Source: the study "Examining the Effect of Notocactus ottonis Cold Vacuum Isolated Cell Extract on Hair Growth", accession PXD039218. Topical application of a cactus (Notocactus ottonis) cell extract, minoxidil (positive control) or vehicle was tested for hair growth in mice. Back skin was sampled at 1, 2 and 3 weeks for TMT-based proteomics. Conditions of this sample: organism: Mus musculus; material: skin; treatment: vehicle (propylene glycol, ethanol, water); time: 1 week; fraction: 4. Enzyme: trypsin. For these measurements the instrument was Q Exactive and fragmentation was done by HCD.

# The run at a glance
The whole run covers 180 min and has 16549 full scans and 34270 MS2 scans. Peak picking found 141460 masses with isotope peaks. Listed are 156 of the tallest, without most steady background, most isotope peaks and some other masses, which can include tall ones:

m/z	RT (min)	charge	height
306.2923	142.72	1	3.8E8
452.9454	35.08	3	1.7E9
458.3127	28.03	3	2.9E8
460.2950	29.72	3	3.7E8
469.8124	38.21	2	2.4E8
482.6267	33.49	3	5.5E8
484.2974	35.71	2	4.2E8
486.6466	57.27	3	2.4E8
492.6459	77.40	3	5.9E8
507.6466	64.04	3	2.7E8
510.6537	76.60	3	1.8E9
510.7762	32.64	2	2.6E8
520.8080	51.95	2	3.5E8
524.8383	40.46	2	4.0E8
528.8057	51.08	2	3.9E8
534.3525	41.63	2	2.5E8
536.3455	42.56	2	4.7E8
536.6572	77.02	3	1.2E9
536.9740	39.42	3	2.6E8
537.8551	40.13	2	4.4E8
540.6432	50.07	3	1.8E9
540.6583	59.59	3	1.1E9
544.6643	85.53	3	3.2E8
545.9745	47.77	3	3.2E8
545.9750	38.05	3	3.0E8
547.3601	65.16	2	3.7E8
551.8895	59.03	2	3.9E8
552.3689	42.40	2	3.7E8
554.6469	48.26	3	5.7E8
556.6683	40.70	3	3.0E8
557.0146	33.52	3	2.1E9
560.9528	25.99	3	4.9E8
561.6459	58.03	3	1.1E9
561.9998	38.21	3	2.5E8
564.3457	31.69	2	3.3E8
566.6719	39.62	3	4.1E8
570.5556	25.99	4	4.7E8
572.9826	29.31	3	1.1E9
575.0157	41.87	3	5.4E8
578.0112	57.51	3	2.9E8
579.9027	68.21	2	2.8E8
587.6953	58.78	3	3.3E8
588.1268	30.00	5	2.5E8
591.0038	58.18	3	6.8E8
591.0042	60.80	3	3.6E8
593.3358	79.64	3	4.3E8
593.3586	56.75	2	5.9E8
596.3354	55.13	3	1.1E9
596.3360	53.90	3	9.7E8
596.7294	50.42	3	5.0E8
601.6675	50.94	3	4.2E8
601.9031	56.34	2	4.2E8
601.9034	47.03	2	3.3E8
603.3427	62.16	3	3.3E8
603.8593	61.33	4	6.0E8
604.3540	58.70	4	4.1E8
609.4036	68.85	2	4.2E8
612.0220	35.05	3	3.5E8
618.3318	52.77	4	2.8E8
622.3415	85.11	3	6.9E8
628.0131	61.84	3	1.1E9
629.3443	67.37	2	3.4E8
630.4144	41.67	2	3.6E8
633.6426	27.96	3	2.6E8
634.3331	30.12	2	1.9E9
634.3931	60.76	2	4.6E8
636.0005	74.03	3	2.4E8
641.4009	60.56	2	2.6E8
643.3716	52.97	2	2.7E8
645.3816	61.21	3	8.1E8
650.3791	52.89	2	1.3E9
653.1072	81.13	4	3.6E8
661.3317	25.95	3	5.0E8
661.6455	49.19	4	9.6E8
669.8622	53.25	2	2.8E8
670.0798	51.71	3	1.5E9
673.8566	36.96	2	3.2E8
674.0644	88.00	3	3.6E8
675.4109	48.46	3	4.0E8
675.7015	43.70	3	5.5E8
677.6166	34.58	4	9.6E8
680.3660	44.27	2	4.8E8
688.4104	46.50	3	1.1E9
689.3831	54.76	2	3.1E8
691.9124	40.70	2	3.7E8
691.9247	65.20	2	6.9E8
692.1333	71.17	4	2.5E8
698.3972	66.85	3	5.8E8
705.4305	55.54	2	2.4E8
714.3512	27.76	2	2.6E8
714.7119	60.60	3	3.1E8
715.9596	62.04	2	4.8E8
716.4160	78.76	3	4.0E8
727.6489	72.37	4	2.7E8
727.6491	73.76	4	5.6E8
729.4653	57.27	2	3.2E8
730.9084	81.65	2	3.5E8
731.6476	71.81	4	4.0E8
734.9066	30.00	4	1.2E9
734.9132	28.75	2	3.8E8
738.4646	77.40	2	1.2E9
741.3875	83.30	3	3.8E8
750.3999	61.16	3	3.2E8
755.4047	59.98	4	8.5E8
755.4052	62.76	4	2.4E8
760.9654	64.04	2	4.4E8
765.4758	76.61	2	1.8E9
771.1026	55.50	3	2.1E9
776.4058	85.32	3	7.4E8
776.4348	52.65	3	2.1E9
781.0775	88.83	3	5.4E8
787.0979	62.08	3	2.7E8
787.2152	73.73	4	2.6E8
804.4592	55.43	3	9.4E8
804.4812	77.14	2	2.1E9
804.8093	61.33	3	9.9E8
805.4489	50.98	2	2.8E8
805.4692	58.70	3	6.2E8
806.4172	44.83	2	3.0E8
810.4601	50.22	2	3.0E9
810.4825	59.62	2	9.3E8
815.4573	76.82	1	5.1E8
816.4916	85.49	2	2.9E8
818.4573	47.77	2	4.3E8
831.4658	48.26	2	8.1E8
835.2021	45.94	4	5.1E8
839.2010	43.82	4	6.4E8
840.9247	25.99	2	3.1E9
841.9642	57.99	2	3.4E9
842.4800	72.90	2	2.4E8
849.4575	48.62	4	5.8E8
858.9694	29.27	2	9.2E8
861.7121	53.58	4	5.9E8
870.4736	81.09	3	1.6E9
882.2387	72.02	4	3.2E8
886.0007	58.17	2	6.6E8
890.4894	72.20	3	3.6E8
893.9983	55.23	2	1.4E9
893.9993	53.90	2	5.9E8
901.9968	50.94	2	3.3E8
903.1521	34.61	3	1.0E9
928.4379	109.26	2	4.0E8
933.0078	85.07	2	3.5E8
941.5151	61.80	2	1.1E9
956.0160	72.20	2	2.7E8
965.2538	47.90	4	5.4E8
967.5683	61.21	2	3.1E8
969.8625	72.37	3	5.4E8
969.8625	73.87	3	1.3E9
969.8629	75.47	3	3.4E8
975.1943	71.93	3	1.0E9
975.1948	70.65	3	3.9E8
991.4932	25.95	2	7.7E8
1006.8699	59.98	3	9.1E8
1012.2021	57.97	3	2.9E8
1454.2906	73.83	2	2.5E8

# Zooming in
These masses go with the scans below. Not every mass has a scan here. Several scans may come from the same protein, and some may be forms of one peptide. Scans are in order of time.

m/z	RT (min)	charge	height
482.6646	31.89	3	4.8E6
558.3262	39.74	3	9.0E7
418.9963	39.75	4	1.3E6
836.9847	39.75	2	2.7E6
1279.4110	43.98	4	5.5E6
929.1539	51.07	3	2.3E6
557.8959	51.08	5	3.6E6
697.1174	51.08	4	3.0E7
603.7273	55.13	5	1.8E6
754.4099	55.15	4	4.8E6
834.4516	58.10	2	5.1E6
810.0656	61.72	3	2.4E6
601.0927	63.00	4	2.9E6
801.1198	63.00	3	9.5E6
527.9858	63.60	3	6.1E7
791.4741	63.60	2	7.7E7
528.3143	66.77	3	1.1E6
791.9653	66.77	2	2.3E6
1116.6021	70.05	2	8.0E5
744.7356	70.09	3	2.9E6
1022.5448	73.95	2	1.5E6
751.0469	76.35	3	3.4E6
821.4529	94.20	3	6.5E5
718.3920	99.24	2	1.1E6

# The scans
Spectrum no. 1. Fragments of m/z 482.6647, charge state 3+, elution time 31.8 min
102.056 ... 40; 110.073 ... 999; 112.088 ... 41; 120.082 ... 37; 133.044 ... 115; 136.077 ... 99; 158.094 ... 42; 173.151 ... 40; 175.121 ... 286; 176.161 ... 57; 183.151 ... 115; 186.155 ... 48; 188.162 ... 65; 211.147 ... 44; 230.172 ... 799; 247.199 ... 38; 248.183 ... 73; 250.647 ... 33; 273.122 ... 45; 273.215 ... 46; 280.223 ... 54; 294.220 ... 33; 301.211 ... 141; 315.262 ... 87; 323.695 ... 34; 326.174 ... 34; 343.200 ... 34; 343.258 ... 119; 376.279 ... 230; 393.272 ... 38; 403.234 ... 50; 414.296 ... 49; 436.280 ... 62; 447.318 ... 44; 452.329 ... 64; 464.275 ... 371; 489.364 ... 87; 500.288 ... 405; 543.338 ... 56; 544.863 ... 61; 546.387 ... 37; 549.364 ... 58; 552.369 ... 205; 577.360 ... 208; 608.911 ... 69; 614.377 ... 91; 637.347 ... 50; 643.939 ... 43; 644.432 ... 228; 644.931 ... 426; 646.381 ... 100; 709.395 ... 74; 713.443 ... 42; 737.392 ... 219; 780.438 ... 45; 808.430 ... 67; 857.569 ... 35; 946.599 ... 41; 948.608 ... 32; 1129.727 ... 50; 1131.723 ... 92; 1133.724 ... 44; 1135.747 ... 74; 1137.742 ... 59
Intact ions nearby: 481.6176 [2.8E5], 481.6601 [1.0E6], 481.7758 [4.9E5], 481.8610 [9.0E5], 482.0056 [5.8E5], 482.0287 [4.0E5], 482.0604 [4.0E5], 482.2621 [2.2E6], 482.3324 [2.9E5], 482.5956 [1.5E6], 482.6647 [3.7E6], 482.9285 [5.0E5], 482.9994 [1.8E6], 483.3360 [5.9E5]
What each peak is: y1 (376.279); y4^2 (452.329); y6^2 (552.369); b1 (343.258); b2 (414.296); b3 (543.338); b4 (614.377); b5 (713.443); a1 (315.262); immonium E (102.056); cleaved tag (230.172)
Shortlist:
1) [TMT6plex]-IAEAVK[TMT6plex]K[TMT6plex] (prob. 85%)
From: Alpha-1-antitrypsin 1-1 (Serpina1a, P07758, Mus musculus) (or a close relative)

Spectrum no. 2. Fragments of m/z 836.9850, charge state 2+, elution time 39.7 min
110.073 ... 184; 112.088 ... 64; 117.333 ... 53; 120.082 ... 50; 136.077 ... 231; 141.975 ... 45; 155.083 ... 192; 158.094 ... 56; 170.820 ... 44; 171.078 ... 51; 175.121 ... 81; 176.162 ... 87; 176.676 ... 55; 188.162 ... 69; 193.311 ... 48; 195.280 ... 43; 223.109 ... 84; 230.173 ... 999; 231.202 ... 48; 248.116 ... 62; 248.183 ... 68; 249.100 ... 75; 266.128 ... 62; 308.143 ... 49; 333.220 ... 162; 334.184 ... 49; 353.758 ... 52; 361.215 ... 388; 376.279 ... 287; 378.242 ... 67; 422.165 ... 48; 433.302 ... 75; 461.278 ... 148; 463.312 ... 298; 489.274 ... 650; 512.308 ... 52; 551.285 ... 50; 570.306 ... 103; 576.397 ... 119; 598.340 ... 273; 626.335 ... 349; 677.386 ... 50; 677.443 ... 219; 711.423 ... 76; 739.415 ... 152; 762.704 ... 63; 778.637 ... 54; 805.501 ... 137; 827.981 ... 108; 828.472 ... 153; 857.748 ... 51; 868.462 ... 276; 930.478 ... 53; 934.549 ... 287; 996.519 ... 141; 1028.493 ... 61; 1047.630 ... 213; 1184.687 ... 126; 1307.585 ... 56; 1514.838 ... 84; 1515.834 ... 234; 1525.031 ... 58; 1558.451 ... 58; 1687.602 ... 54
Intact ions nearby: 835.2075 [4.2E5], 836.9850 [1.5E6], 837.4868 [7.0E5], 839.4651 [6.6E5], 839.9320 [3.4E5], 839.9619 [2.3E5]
What each peak is: y1 (376.279); y2 (463.312); y3 (576.397); y4 (677.443); y5 (805.501); y6 (934.549); y7 (1047.630); y8 (1184.687); b1 (361.215); b2 (489.274); b3 (626.335); b4 (739.415); b5 (868.462); b6 (996.519); a1 (333.220); a2 (461.278); a3 (598.340); a4 (711.423); precursor-H2O^2 (827.981); precursor-NH3^2 (828.472); int QH (266.128); immonium H (110.073); cleaved tag (230.173)
Shortlist:
1) [TMT6plex]-MQHLEQTLSK[TMT6plex] (prob. 99%)
From: Alpha-1-antitrypsin 1-1 (Serpina1a, P07758, Mus musculus) (or a close relative)

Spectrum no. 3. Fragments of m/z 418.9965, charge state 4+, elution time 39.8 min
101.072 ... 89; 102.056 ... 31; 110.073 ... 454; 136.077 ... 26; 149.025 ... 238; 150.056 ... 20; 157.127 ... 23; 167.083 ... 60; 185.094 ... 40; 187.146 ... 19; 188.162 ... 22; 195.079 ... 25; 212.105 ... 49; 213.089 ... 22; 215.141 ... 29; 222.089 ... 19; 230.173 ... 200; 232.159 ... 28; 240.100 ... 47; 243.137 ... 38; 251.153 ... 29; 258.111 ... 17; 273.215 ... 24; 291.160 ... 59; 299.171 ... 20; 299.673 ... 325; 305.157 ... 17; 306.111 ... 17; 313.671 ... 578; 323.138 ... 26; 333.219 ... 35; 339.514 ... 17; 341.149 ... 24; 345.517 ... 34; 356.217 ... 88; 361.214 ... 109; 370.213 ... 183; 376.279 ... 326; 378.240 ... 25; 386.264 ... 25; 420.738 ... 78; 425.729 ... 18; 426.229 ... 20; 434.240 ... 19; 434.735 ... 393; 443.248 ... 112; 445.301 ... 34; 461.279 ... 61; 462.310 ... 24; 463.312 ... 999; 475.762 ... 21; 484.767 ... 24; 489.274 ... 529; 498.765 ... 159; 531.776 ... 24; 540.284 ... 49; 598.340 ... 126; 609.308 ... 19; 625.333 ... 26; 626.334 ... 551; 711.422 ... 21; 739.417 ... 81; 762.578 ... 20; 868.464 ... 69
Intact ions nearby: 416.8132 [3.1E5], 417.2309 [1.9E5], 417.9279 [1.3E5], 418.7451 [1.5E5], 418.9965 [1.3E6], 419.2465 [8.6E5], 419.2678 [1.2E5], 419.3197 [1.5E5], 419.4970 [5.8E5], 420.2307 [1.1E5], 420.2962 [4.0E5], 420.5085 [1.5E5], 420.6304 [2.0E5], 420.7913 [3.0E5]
Same neutral mass as scan 2, in a different charge state and at about the same time. Recurring here: that scan's b1, b2, b3, b4, b5, y1 and y2.
What each peak is: y1 (376.279); y2 (463.312); y2^2 (232.159); b1 (361.214); b2 (489.274); b3 (626.334); b3^2 (313.671); b4 (739.417); b4^2 (370.213); b5 (868.464); b5^2 (434.735); b6^2 (498.765); y2-H2O (445.301); b3-NH3 (609.308); b3-NH3^2 (305.157); b5-H2O^2 (425.729); b7-H2O^2 (540.284); a1 (333.219); a2 (461.279); a3 (598.340); a4 (711.422); int TL-CO (187.146); int TL (215.141); int EQ-H2O (240.100); int LE (243.137); int HL (251.153); int EQ (258.111); immonium Q (101.072); immonium E (102.056); immonium H (110.073); cleaved tag (230.173)
Shortlist:
1) [TMT6plex]-MQHLEQTLSK[TMT6plex] (prob. 99%)
From: Alpha-1-antitrypsin 1-1 (Serpina1a, P07758, Mus musculus) (or a close relative)

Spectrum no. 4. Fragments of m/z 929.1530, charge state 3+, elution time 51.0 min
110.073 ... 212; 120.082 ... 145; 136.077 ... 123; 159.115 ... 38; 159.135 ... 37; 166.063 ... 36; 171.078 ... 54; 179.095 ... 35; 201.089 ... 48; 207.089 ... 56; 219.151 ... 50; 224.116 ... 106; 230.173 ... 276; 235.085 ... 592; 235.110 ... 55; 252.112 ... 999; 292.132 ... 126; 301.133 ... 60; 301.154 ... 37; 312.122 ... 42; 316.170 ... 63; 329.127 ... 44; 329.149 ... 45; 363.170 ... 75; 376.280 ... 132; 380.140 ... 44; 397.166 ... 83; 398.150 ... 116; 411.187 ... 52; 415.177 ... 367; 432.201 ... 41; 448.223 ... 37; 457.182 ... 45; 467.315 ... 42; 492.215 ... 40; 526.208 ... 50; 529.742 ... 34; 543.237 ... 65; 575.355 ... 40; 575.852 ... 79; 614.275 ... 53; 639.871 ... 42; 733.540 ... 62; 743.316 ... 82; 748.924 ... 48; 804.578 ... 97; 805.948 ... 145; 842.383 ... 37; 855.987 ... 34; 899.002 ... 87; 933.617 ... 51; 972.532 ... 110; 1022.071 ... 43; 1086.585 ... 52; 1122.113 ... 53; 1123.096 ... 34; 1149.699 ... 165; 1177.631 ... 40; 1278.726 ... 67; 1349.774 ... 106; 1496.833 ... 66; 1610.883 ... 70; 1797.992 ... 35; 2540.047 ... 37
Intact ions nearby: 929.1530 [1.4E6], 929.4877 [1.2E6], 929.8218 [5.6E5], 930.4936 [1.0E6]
What each peak is: y1 (376.280); y2 (733.540); y3 (804.578); y4 (933.617); y4^2 (467.315); y6 (1149.699); y6^2 (575.355); y7 (1278.726); y7^2 (639.871); y8 (1349.774); y9 (1496.833); y9^2 (748.924); y10 (1610.883); y10^2 (805.948); y12^2 (899.002); y13^2 (972.532); y14^2 (1022.071); y15^2 (1086.585); y16^2 (1122.113); b2 (252.112); b3 (415.177); b4 (543.237); b5 (614.275); b6 (743.316); b7 (842.383); y17-NH3^2 (1177.631); b2-NH3 (235.085); b3-H2O (397.166); b3-NH3 (398.150); b4-NH3 (526.208); b9-H2O^2 (529.742); a2 (224.116); int AE (201.089); int FS (235.110); int YQ (292.132); int HY (301.133); int SVN (301.154); int QAE (329.149); int YQA (363.170); int FSVN (448.223); int YQAE (492.215); immonium H (110.073); immonium F (120.082); immonium Y (136.077); cleaved tag (230.173)
Shortlist:
1) NHYQAEVFSVNFAESEEAK[TMT6plex]K[TMT6plex] (prob. 99%)
From: Alpha-1-antitrypsin 1-1 (Serpina1a, P07758, Mus musculus) (or a close relative)

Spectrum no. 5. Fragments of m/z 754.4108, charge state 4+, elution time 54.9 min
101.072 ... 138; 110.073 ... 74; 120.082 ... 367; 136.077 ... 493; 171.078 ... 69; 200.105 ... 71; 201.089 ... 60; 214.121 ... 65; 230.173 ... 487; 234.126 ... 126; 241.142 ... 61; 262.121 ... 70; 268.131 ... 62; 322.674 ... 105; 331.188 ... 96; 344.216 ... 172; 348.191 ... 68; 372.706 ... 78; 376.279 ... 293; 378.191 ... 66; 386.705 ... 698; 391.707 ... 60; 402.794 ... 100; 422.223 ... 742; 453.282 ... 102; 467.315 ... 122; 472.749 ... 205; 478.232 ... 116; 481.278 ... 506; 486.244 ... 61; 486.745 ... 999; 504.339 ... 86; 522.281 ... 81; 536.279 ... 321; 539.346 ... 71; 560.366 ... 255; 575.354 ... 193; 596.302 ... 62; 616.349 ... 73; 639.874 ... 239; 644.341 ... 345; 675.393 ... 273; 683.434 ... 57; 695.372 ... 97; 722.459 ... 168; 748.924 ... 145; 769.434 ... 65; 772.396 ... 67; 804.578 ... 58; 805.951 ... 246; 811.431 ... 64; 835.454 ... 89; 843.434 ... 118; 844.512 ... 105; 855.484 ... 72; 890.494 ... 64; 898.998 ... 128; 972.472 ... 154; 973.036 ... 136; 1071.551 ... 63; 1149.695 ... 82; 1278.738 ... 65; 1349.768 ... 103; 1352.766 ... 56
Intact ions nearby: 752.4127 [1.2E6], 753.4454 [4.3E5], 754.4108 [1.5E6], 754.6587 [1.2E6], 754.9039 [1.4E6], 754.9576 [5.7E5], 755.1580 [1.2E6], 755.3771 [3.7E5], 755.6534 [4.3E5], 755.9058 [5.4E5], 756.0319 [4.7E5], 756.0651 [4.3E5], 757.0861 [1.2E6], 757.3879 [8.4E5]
Against scan 4, this peptide measures about 229.18 Da heavier. The peaks in common include that scan's y6, y6^2, y7, y7^2, y8, y9^2, y10^2 and y12^2. Moved by the same mass: scan 4's b2 to 481.278, b3 to 644.341, b4 to 772.396, b5 to 843.434, b6 to 972.472.
What each peak is: y1 (376.279); y3 (804.578); y3^2 (402.794); y4^2 (467.315); y6 (1149.695); y6^2 (575.354); y7 (1278.738); y7^2 (639.874); y8 (1349.768); y8^2 (675.393); y9^2 (748.924); y10^2 (805.951); y11^2 (855.484); y12^2 (898.998); b1 (344.216); b2 (481.278); b2^2 (241.142); b3 (644.341); b3^2 (322.674); b4 (772.396); b4^2 (386.705); b5 (843.434); b5^2 (422.223); b6 (972.472); b6^2 (486.745); b7 (1071.551); b7^2 (536.279); y12-NH3^2 (890.494); b4-NH3^2 (378.191); b6-NH3^2 (478.232); a2 (453.282); a3 (616.349); int QA (200.105); int AE (201.089); int VN (214.121); int NF-CO (234.126); int NF (262.121); immonium Q (101.072); immonium H (110.073); immonium F (120.082); immonium Y (136.077); cleaved tag (230.173)
Shortlist:
1) [TMT6plex]-NHYQAEVFSVNFAESEEAK[TMT6plex]K[TMT6plex] (prob. 99%)
From: Alpha-1-antitrypsin 1-1 (Serpina1a, P07758, Mus musculus) (or a close relative)

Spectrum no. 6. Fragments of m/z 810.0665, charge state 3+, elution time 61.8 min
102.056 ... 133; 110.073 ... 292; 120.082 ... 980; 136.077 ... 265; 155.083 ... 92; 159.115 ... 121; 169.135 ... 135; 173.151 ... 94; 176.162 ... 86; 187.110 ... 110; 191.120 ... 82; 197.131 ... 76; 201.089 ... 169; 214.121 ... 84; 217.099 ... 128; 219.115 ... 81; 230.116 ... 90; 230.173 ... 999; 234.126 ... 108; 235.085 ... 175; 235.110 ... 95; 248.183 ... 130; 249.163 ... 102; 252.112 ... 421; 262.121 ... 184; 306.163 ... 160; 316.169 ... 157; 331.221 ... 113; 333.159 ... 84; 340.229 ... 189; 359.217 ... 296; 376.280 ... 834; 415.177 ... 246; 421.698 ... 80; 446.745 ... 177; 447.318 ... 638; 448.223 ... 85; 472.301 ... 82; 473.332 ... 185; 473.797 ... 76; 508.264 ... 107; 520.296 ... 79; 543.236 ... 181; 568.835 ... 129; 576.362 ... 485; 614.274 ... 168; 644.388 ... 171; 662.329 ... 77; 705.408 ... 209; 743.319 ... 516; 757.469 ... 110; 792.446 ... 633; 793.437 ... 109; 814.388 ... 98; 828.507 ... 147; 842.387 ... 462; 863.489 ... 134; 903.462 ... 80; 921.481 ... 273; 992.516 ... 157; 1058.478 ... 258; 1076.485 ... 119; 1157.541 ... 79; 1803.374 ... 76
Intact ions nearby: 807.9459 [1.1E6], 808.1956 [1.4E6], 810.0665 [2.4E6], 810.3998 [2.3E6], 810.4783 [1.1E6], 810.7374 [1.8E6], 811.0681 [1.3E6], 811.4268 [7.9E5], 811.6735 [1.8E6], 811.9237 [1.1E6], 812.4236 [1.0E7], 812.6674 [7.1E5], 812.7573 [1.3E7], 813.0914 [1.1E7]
Compared with scan 4, the neutral mass is about 357.26 Da lighter. The peaks in common include that scan's b2, b3, b4, b5, b6, b7 and y1. Shifted by that mass: scan 4's y3 to 447.318 (y2 here), y4 to 576.362 (y3 here), y7 to 921.481 (y6 here), y8 to 992.516 (y7 here).
What each peak is: y1 (376.280); y2 (447.318); y3 (576.362); y4 (705.408); y6 (921.481); y7 (992.516); b2 (252.112); b3 (415.177); b4 (543.236); b5 (614.274); b6 (743.319); b7 (842.387); b7^2 (421.698); b9 (1076.485); b2-NH3 (235.085); b9-H2O (1058.478); b10-H2O (1157.541); a7 (814.388); int SV-CO (159.115); int SV (187.110); int FA-CO (191.120); int AE (201.089); int VN (214.121); int FS-H2O (217.099); int FA (219.115); int NF-CO (234.126); int FS (235.110); int NF (262.121); int NFA (333.159); int FSVN (448.223); immonium E (102.056); immonium H (110.073); immonium F (120.082); immonium Y (136.077); cleaved tag (230.173)
Shortlist:
1) NHYQAEVFSVNFAESEEAK[TMT6plex] (prob. 99%)
From: Alpha-1-antitrypsin 1-1 (Serpina1a, P07758, Mus musculus) (or a close relative)

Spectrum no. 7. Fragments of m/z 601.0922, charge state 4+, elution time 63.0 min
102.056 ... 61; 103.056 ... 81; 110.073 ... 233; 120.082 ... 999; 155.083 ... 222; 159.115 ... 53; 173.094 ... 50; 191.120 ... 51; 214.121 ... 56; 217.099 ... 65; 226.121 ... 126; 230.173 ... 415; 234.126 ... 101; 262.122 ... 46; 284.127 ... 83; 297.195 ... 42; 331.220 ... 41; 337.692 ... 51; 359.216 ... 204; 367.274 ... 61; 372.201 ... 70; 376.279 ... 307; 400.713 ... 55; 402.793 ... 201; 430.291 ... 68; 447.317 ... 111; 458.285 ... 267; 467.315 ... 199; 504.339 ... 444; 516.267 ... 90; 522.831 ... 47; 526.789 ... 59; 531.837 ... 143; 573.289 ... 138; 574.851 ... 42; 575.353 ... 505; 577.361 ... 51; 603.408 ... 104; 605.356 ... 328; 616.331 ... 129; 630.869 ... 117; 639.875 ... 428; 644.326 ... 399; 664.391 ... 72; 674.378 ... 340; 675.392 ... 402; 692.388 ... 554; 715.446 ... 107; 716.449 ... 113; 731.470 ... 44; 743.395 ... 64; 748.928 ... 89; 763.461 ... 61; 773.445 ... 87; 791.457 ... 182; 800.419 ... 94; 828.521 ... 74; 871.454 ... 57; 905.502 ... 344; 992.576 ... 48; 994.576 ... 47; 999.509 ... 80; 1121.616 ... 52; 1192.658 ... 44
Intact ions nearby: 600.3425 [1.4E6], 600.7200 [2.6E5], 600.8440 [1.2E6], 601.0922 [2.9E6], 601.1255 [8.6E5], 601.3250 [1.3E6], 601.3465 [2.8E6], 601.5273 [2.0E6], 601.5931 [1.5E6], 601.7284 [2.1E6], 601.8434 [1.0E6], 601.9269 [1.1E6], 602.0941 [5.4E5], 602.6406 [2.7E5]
Against scan 4, this peptide measures about 384.10 Da lighter. Recurring here: scan 4's y1, y4^2, y6^2, y7^2 and y9^2. Shifted by that mass: that scan's b6 to 359.216 (b1 here), b7 to 458.285 (b2 here).
What each peak is: y1 (376.279); y2^2 (367.274); y3^2 (402.793); y4^2 (467.315); y5^2 (531.837); y6^2 (575.353); y7^2 (639.875); y8^2 (675.392); y9^2 (748.928); b1 (359.216); b2 (458.285); b3 (605.356); b4 (692.388); b5 (791.457); b6 (905.502); y5-H2O^2 (522.831); y7-H2O^2 (630.869); b4-H2O (674.378); b5-H2O (773.445); a1 (331.220); a2 (430.291); a3 (577.361); a4 (664.391); a5 (763.461); int VN (214.121); int NF-CO (234.126); int NF (262.122); immonium E (102.056); immonium F (120.082); cleaved tag (230.173)
Shortlist:
1) [TMT6plex]-EVFSVNFAESEEAK[TMT6plex]K[TMT6plex] (prob. 99%)
From: Alpha-1-antitrypsin 1-1 (Serpina1a, P07758, Mus musculus) (or a close relative)

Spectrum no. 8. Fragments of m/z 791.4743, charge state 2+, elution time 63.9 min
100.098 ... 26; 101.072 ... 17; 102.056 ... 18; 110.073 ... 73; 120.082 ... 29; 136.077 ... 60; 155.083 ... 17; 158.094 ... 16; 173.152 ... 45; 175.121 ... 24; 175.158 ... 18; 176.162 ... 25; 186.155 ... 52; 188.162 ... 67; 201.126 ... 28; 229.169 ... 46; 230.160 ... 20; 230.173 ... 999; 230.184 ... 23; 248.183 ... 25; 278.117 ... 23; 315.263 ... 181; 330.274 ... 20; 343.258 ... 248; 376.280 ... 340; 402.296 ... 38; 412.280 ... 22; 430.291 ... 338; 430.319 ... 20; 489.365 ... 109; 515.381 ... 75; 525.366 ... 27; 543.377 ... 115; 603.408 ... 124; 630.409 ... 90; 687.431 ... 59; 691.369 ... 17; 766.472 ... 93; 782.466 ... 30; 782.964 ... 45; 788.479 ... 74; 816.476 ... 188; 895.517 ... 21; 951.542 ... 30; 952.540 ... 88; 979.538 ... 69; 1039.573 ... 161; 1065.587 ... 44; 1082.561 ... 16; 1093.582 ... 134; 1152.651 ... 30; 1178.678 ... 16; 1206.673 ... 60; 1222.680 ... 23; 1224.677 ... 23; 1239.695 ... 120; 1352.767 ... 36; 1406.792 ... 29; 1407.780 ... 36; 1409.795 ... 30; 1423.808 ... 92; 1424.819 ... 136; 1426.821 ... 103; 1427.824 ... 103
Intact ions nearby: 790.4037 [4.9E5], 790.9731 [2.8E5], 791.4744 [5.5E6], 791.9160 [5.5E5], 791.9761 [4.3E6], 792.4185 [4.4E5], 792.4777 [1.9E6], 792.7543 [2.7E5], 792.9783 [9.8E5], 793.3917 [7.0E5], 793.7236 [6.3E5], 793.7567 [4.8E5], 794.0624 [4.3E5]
What each peak is: y1 (376.280); y2 (489.365); y3 (603.408); y4 (766.472); y5 (895.517); y6 (952.540); y7 (1039.573); y8 (1152.651); y9 (1239.695); b1 (343.258); b2 (430.291); b3 (543.377); b4 (630.409); b5 (687.431); b6 (816.476); b7 (979.538); b8 (1093.582); b9 (1206.673); b2-H2O (412.280); b3-H2O (525.366); a1 (315.263); a2 (402.296); a3 (515.381); a6 (788.479); a7 (951.542); a8 (1065.587); a9 (1178.678); precursor-H2O^2 (782.466); precursor-NH3^2 (782.964); int SI (201.126); int YN (278.117); immonium E (102.056); immonium Y (136.077); cleaved tag (230.173)
Shortlist:
1) [TMT6plex]-LSISGEYNLK[TMT6plex] (prob. 99%)
From: Alpha-1-antitrypsin 1-1 (Serpina1a, P07758, Mus musculus) (or a close relative)

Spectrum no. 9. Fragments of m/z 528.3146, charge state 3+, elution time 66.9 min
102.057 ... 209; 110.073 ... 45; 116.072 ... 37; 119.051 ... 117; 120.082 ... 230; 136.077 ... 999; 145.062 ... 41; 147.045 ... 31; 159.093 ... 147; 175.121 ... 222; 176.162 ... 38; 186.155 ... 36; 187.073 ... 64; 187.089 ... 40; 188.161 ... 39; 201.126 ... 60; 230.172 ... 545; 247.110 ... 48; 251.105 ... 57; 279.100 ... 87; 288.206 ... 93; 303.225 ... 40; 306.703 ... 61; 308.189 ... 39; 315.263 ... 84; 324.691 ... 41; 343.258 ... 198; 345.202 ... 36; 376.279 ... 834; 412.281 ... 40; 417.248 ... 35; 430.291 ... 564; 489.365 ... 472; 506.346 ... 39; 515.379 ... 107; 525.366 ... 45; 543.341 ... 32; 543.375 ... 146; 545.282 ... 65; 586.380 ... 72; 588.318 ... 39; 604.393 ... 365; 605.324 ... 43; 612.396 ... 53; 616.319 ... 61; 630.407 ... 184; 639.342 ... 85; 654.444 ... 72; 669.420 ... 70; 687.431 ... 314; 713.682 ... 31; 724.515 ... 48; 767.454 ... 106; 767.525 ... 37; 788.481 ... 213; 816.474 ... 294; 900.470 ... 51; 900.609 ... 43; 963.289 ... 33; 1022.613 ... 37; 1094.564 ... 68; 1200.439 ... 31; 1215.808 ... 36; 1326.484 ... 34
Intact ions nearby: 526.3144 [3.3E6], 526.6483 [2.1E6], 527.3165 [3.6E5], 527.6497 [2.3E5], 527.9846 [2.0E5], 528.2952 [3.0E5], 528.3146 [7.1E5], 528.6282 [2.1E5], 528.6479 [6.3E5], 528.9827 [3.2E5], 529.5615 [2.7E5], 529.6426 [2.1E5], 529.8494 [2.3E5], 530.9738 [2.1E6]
Against scan 8, this peptide measures about 0.99 Da heavier. The peaks in common include that scan's b1, b2, b3, b4, b5, b6, y1 and y2. Moved by the same mass: that scan's b8 to 1094.564, y3 to 604.393, y4 to 767.454.
What each peak is: y1 (376.279); y2 (489.365); y3 (604.393); y4 (767.454); b1 (343.258); b2 (430.291); b3 (543.375); b4 (630.407); b5 (687.431); b6 (816.474); b8 (1094.564); y3-H2O (586.380); b2-H2O (412.281); b3-H2O (525.366); b4-H2O (612.396); b5-H2O (669.420); a1 (315.263); a3 (515.379); a6 (788.481); int SG (145.062); int GE (187.073); int SI (201.126); int YN[Deamidated]-CO (251.105); int YN[Deamidated] (279.100); immonium E (102.057); immonium Y (136.077); cleaved tag (230.172)
Shortlist:
1) [TMT6plex]-LSISGEYN[Deamidated]LK[TMT6plex] (prob. 99%)
From: Alpha-1-antitrypsin 1-1 (Serpina1a, P07758, Mus musculus) (or a close relative)

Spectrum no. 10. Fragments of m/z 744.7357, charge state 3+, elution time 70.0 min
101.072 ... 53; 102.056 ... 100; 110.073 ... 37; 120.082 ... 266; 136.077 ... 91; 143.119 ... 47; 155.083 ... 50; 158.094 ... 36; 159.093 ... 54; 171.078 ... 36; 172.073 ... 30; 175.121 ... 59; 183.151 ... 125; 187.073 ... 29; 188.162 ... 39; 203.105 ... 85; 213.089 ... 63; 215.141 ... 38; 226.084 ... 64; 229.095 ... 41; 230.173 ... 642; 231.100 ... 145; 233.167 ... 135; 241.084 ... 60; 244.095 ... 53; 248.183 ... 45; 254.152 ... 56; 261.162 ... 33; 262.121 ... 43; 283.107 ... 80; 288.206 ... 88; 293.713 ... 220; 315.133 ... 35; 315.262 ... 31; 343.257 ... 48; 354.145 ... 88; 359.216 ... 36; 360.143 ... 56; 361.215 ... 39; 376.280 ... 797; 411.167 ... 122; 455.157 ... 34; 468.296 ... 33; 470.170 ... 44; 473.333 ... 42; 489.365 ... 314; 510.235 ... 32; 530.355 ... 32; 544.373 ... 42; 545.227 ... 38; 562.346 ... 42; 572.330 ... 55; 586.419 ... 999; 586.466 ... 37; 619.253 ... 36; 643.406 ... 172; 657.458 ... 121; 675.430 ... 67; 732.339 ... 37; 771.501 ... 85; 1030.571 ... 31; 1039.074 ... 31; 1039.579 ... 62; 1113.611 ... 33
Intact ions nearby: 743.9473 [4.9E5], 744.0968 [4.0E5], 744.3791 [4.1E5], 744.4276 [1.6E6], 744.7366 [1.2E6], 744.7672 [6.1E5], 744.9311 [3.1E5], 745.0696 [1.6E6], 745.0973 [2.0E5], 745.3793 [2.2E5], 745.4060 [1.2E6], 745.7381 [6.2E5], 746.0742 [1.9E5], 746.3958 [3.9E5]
What each peak is: y1 (376.280); y2 (489.365); y3 (586.419); y3^2 (293.713); y4 (657.458); y5 (771.501); b2 (261.162); b7 (732.339); y8-NH3 (1113.611); a2 (233.167); int NG (172.073); int AD (187.073); int TE-CO (203.105); int TE-H2O (213.089); int IT (215.141); int EN-H2O (226.084); int NN (229.095); int TE (231.100); int EN (244.095); int FN (262.121); int ENA (315.133); int TEE (360.143); immonium E (102.056); immonium F (120.082); cleaved tag (230.173)
Shortlist:
1) IFNNGADLSGITEENAPLK[TMT6plex] (prob. 90%)
From: Alpha-1-antitrypsin 1-1 (Serpina1a, P07758, Mus musculus) (or a close relative)

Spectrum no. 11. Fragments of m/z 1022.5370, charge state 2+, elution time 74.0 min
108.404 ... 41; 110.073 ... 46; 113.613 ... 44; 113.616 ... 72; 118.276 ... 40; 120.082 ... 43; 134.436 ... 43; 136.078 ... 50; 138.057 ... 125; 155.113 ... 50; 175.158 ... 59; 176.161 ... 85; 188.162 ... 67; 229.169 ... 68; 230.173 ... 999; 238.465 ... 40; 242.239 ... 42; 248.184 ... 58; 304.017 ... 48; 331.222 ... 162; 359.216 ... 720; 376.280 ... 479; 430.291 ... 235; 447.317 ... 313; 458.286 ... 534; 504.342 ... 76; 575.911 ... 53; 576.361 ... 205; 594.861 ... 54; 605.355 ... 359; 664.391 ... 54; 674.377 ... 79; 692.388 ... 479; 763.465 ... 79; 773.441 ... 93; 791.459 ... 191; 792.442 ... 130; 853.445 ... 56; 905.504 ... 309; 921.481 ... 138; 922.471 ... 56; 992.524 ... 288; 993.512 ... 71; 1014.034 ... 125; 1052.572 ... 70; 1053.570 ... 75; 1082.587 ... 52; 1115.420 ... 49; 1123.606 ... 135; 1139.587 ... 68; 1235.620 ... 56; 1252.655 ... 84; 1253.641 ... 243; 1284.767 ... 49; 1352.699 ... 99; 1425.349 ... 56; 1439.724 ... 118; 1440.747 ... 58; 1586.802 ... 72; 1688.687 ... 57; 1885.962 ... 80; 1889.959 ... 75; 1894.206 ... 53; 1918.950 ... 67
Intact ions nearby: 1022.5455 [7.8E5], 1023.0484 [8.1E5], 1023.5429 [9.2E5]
Against scan 7, the neutral mass is about 357.28 Da lighter. Shared peaks include that scan's b1, b2, b3, b4, b5, b6 and y1.
What each peak is: y1 (376.280); y2 (447.317); y3 (576.361); y5 (792.442); y6 (921.481); y7 (992.524); y8 (1139.587); y9 (1253.641); y10 (1352.699); y11 (1439.724); y12 (1586.802); b1 (359.216); b2 (458.286); b3 (605.355); b4 (692.388); b5 (791.459); b6 (905.504); b7 (1052.572); b8 (1123.606); b9 (1252.655); b4-H2O (674.377); b5-H2O (773.441); b9-NH3 (1235.620); a1 (331.222); a2 (430.291); a4 (664.391); a5 (763.465); precursor-NH3^2 (1014.034); immonium F (120.082); cleaved tag (230.173); b7 isotope (1053.570)
Shortlist:
1) [TMT6plex]-EVFSVNFAESEEAK[TMT6plex] (prob. 90%)
From: Alpha-1-antitrypsin 1-1 (Serpina1a, P07758, Mus musculus) (or a close relative)

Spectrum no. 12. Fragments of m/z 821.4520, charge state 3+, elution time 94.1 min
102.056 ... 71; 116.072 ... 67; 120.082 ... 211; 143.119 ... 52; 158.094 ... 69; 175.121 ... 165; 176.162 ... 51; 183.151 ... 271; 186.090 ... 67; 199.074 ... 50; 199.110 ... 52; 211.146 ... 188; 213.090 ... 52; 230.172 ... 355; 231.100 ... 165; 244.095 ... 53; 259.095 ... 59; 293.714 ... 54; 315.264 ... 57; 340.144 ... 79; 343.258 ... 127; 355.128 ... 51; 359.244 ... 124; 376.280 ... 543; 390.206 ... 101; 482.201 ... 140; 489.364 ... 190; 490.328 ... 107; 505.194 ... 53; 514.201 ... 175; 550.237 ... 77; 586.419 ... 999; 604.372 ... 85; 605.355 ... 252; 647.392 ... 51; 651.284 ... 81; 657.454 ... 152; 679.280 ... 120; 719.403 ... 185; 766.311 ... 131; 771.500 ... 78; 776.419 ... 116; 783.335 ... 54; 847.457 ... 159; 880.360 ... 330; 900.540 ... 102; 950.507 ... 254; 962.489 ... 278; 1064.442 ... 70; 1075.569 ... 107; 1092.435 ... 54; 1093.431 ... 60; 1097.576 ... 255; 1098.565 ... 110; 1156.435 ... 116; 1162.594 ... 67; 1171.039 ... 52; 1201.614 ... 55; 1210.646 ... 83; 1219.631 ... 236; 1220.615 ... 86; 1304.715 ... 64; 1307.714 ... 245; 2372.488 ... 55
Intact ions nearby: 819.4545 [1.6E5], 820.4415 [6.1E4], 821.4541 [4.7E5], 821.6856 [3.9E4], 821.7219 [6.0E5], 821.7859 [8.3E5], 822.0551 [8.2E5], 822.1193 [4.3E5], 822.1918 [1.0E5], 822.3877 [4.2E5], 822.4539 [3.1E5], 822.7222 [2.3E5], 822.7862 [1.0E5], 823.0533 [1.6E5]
Relative to scan 10, the neutral mass is about 230.15 Da heavier. The peaks in common include that scan's y1, y2, y3, y3^2, y4 and y5. Shifted by that mass: scan 10's b7 to 962.489.
What each peak is: y1 (376.280); y2 (489.364); y3 (586.419); y3^2 (293.714); y4 (657.454); y5 (771.500); y6 (900.540); b1 (343.258); b2 (490.328); b3 (604.372); b4 (719.403); b5 (776.419); b6 (847.457); b7 (962.489); b8 (1075.569); b9 (1162.594); b10 (1219.631); b10-H2O (1201.614); a1 (315.264); int NA-CO (158.094); int PL-CO (183.151); int NA (186.090); int PL (211.146); int TE-H2O (213.090); int TE (231.100); int EN (244.095); int EE (259.095); immonium E (102.056); immonium F (120.082); cleaved tag (230.172)
Shortlist:
1) [TMT6plex]-IFNN[Deamidated]GADLSGITEENAPLK[TMT6plex] (prob. 75%)
2) [TMT6plex]-IFN[Deamidated]NGADLSGITEENAPLK[TMT6plex] (prob. 25%)
From: Alpha-1-antitrypsin 1-1 (Serpina1a, P07758, Mus musculus) (or a close relative)

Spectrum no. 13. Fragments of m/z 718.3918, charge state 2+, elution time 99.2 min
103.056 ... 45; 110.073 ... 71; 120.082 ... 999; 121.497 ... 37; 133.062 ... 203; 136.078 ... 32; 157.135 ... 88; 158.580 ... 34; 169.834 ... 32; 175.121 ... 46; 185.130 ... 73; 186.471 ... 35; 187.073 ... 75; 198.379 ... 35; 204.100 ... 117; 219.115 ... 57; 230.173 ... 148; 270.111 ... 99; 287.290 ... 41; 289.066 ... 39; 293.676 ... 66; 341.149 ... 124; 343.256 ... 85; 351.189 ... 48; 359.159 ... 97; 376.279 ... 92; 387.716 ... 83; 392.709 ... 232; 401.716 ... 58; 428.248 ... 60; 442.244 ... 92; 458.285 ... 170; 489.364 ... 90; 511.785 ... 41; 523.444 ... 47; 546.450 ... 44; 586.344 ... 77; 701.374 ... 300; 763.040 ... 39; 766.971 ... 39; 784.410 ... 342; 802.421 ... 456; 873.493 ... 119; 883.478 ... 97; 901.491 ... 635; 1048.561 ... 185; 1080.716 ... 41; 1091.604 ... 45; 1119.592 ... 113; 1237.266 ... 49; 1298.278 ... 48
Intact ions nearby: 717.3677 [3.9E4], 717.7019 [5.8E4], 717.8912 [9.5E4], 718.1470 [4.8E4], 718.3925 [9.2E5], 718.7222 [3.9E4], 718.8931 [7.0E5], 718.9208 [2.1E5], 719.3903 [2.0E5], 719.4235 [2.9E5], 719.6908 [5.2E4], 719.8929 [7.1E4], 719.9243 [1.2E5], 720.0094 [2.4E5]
What each peak is: y1 (133.062); y2 (204.100); b1 (343.256); b2 (458.285); b3 (586.344); b4 (701.374); b5 (802.421); b6 (901.491); b7 (1048.561); b8 (1119.592); y2-NH3 (187.073); b5-H2O (784.410); b6-H2O (883.478); a6 (873.493); a8 (1091.604); int AL-CO (157.135); int AL (185.130); int FA (219.115); immonium F (120.082); cleaved tag (230.173)
Shortlist:
1) [TMT6plex]-LDQDTVFALAN (prob. 99%)
From: Alpha-1-antitrypsin 1-1 (Serpina1a, P07758, Mus musculus) (or a close relative)

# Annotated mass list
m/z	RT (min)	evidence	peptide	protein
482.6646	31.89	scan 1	[TMT6plex]-IAEAVK[TMT6plex]K[TMT6plex]	Serpina1a (or a close relative)
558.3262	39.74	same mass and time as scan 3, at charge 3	[TMT6plex]-MQHLEQTLSK[TMT6plex]	Serpina1a (or a close relative)
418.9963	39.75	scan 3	[TMT6plex]-MQHLEQTLSK[TMT6plex]	Serpina1a (or a close relative)
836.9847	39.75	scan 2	[TMT6plex]-MQHLEQTLSK[TMT6plex]	Serpina1a (or a close relative)
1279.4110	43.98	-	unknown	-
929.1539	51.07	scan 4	NHYQAEVFSVNFAESEEAK[TMT6plex]K[TMT6plex]	Serpina1a (or a close relative)
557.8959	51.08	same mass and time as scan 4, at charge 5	NHYQAEVFSVNFAESEEAK[TMT6plex]K[TMT6plex]	Serpina1a (or a close relative)
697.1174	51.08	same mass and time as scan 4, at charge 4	NHYQAEVFSVNFAESEEAK[TMT6plex]K[TMT6plex]	Serpina1a (or a close relative)
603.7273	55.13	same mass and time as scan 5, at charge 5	[TMT6plex]-NHYQAEVFSVNFAESEEAK[TMT6plex]K[TMT6plex]	Serpina1a (or a close relative)
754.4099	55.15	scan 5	[TMT6plex]-NHYQAEVFSVNFAESEEAK[TMT6plex]K[TMT6plex]	Serpina1a (or a close relative)
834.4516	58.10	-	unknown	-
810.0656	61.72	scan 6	NHYQAEVFSVNFAESEEAK[TMT6plex]	Serpina1a (or a close relative)
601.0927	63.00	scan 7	[TMT6plex]-EVFSVNFAESEEAK[TMT6plex]K[TMT6plex]	Serpina1a (or a close relative)
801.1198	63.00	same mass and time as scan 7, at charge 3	[TMT6plex]-EVFSVNFAESEEAK[TMT6plex]K[TMT6plex]	Serpina1a (or a close relative)
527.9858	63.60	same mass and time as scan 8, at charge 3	[TMT6plex]-LSISGEYNLK[TMT6plex]	Serpina1a (or a close relative)
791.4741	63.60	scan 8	[TMT6plex]-LSISGEYNLK[TMT6plex]	Serpina1a (or a close relative)
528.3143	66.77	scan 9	[TMT6plex]-LSISGEYN[Deamidated]LK[TMT6plex]	Serpina1a (or a close relative)
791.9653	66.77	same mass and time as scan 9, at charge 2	[TMT6plex]-LSISGEYN[Deamidated]LK[TMT6plex]	Serpina1a (or a close relative)
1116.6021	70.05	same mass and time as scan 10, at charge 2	IFNNGADLSGITEENAPLK[TMT6plex]	Serpina1a (or a close relative)
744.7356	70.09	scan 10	IFNNGADLSGITEENAPLK[TMT6plex]	Serpina1a (or a close relative)
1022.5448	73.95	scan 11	[TMT6plex]-EVFSVNFAESEEAK[TMT6plex]	Serpina1a (or a close relative)
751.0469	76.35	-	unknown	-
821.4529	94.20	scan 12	[TMT6plex]-IFNN[Deamidated]GADLSGITEENAPLK[TMT6plex] (site uncertain)	Serpina1a (or a close relative)
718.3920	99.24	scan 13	[TMT6plex]-LDQDTVFALAN	Serpina1a (or a close relative)

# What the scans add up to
- Scans 1, 2, 3, 4, 5, 6, 7, 8, 9, 10, 11, 12 and 13: 9 peptides of Alpha-1-antitrypsin 1-1 (Serpina1a, P07758, Mus musculus). These scans cover residues 154-173, 187-204, 278-287, 309-318 and 329-347 of its 413 residues. Each could also come from a close relative.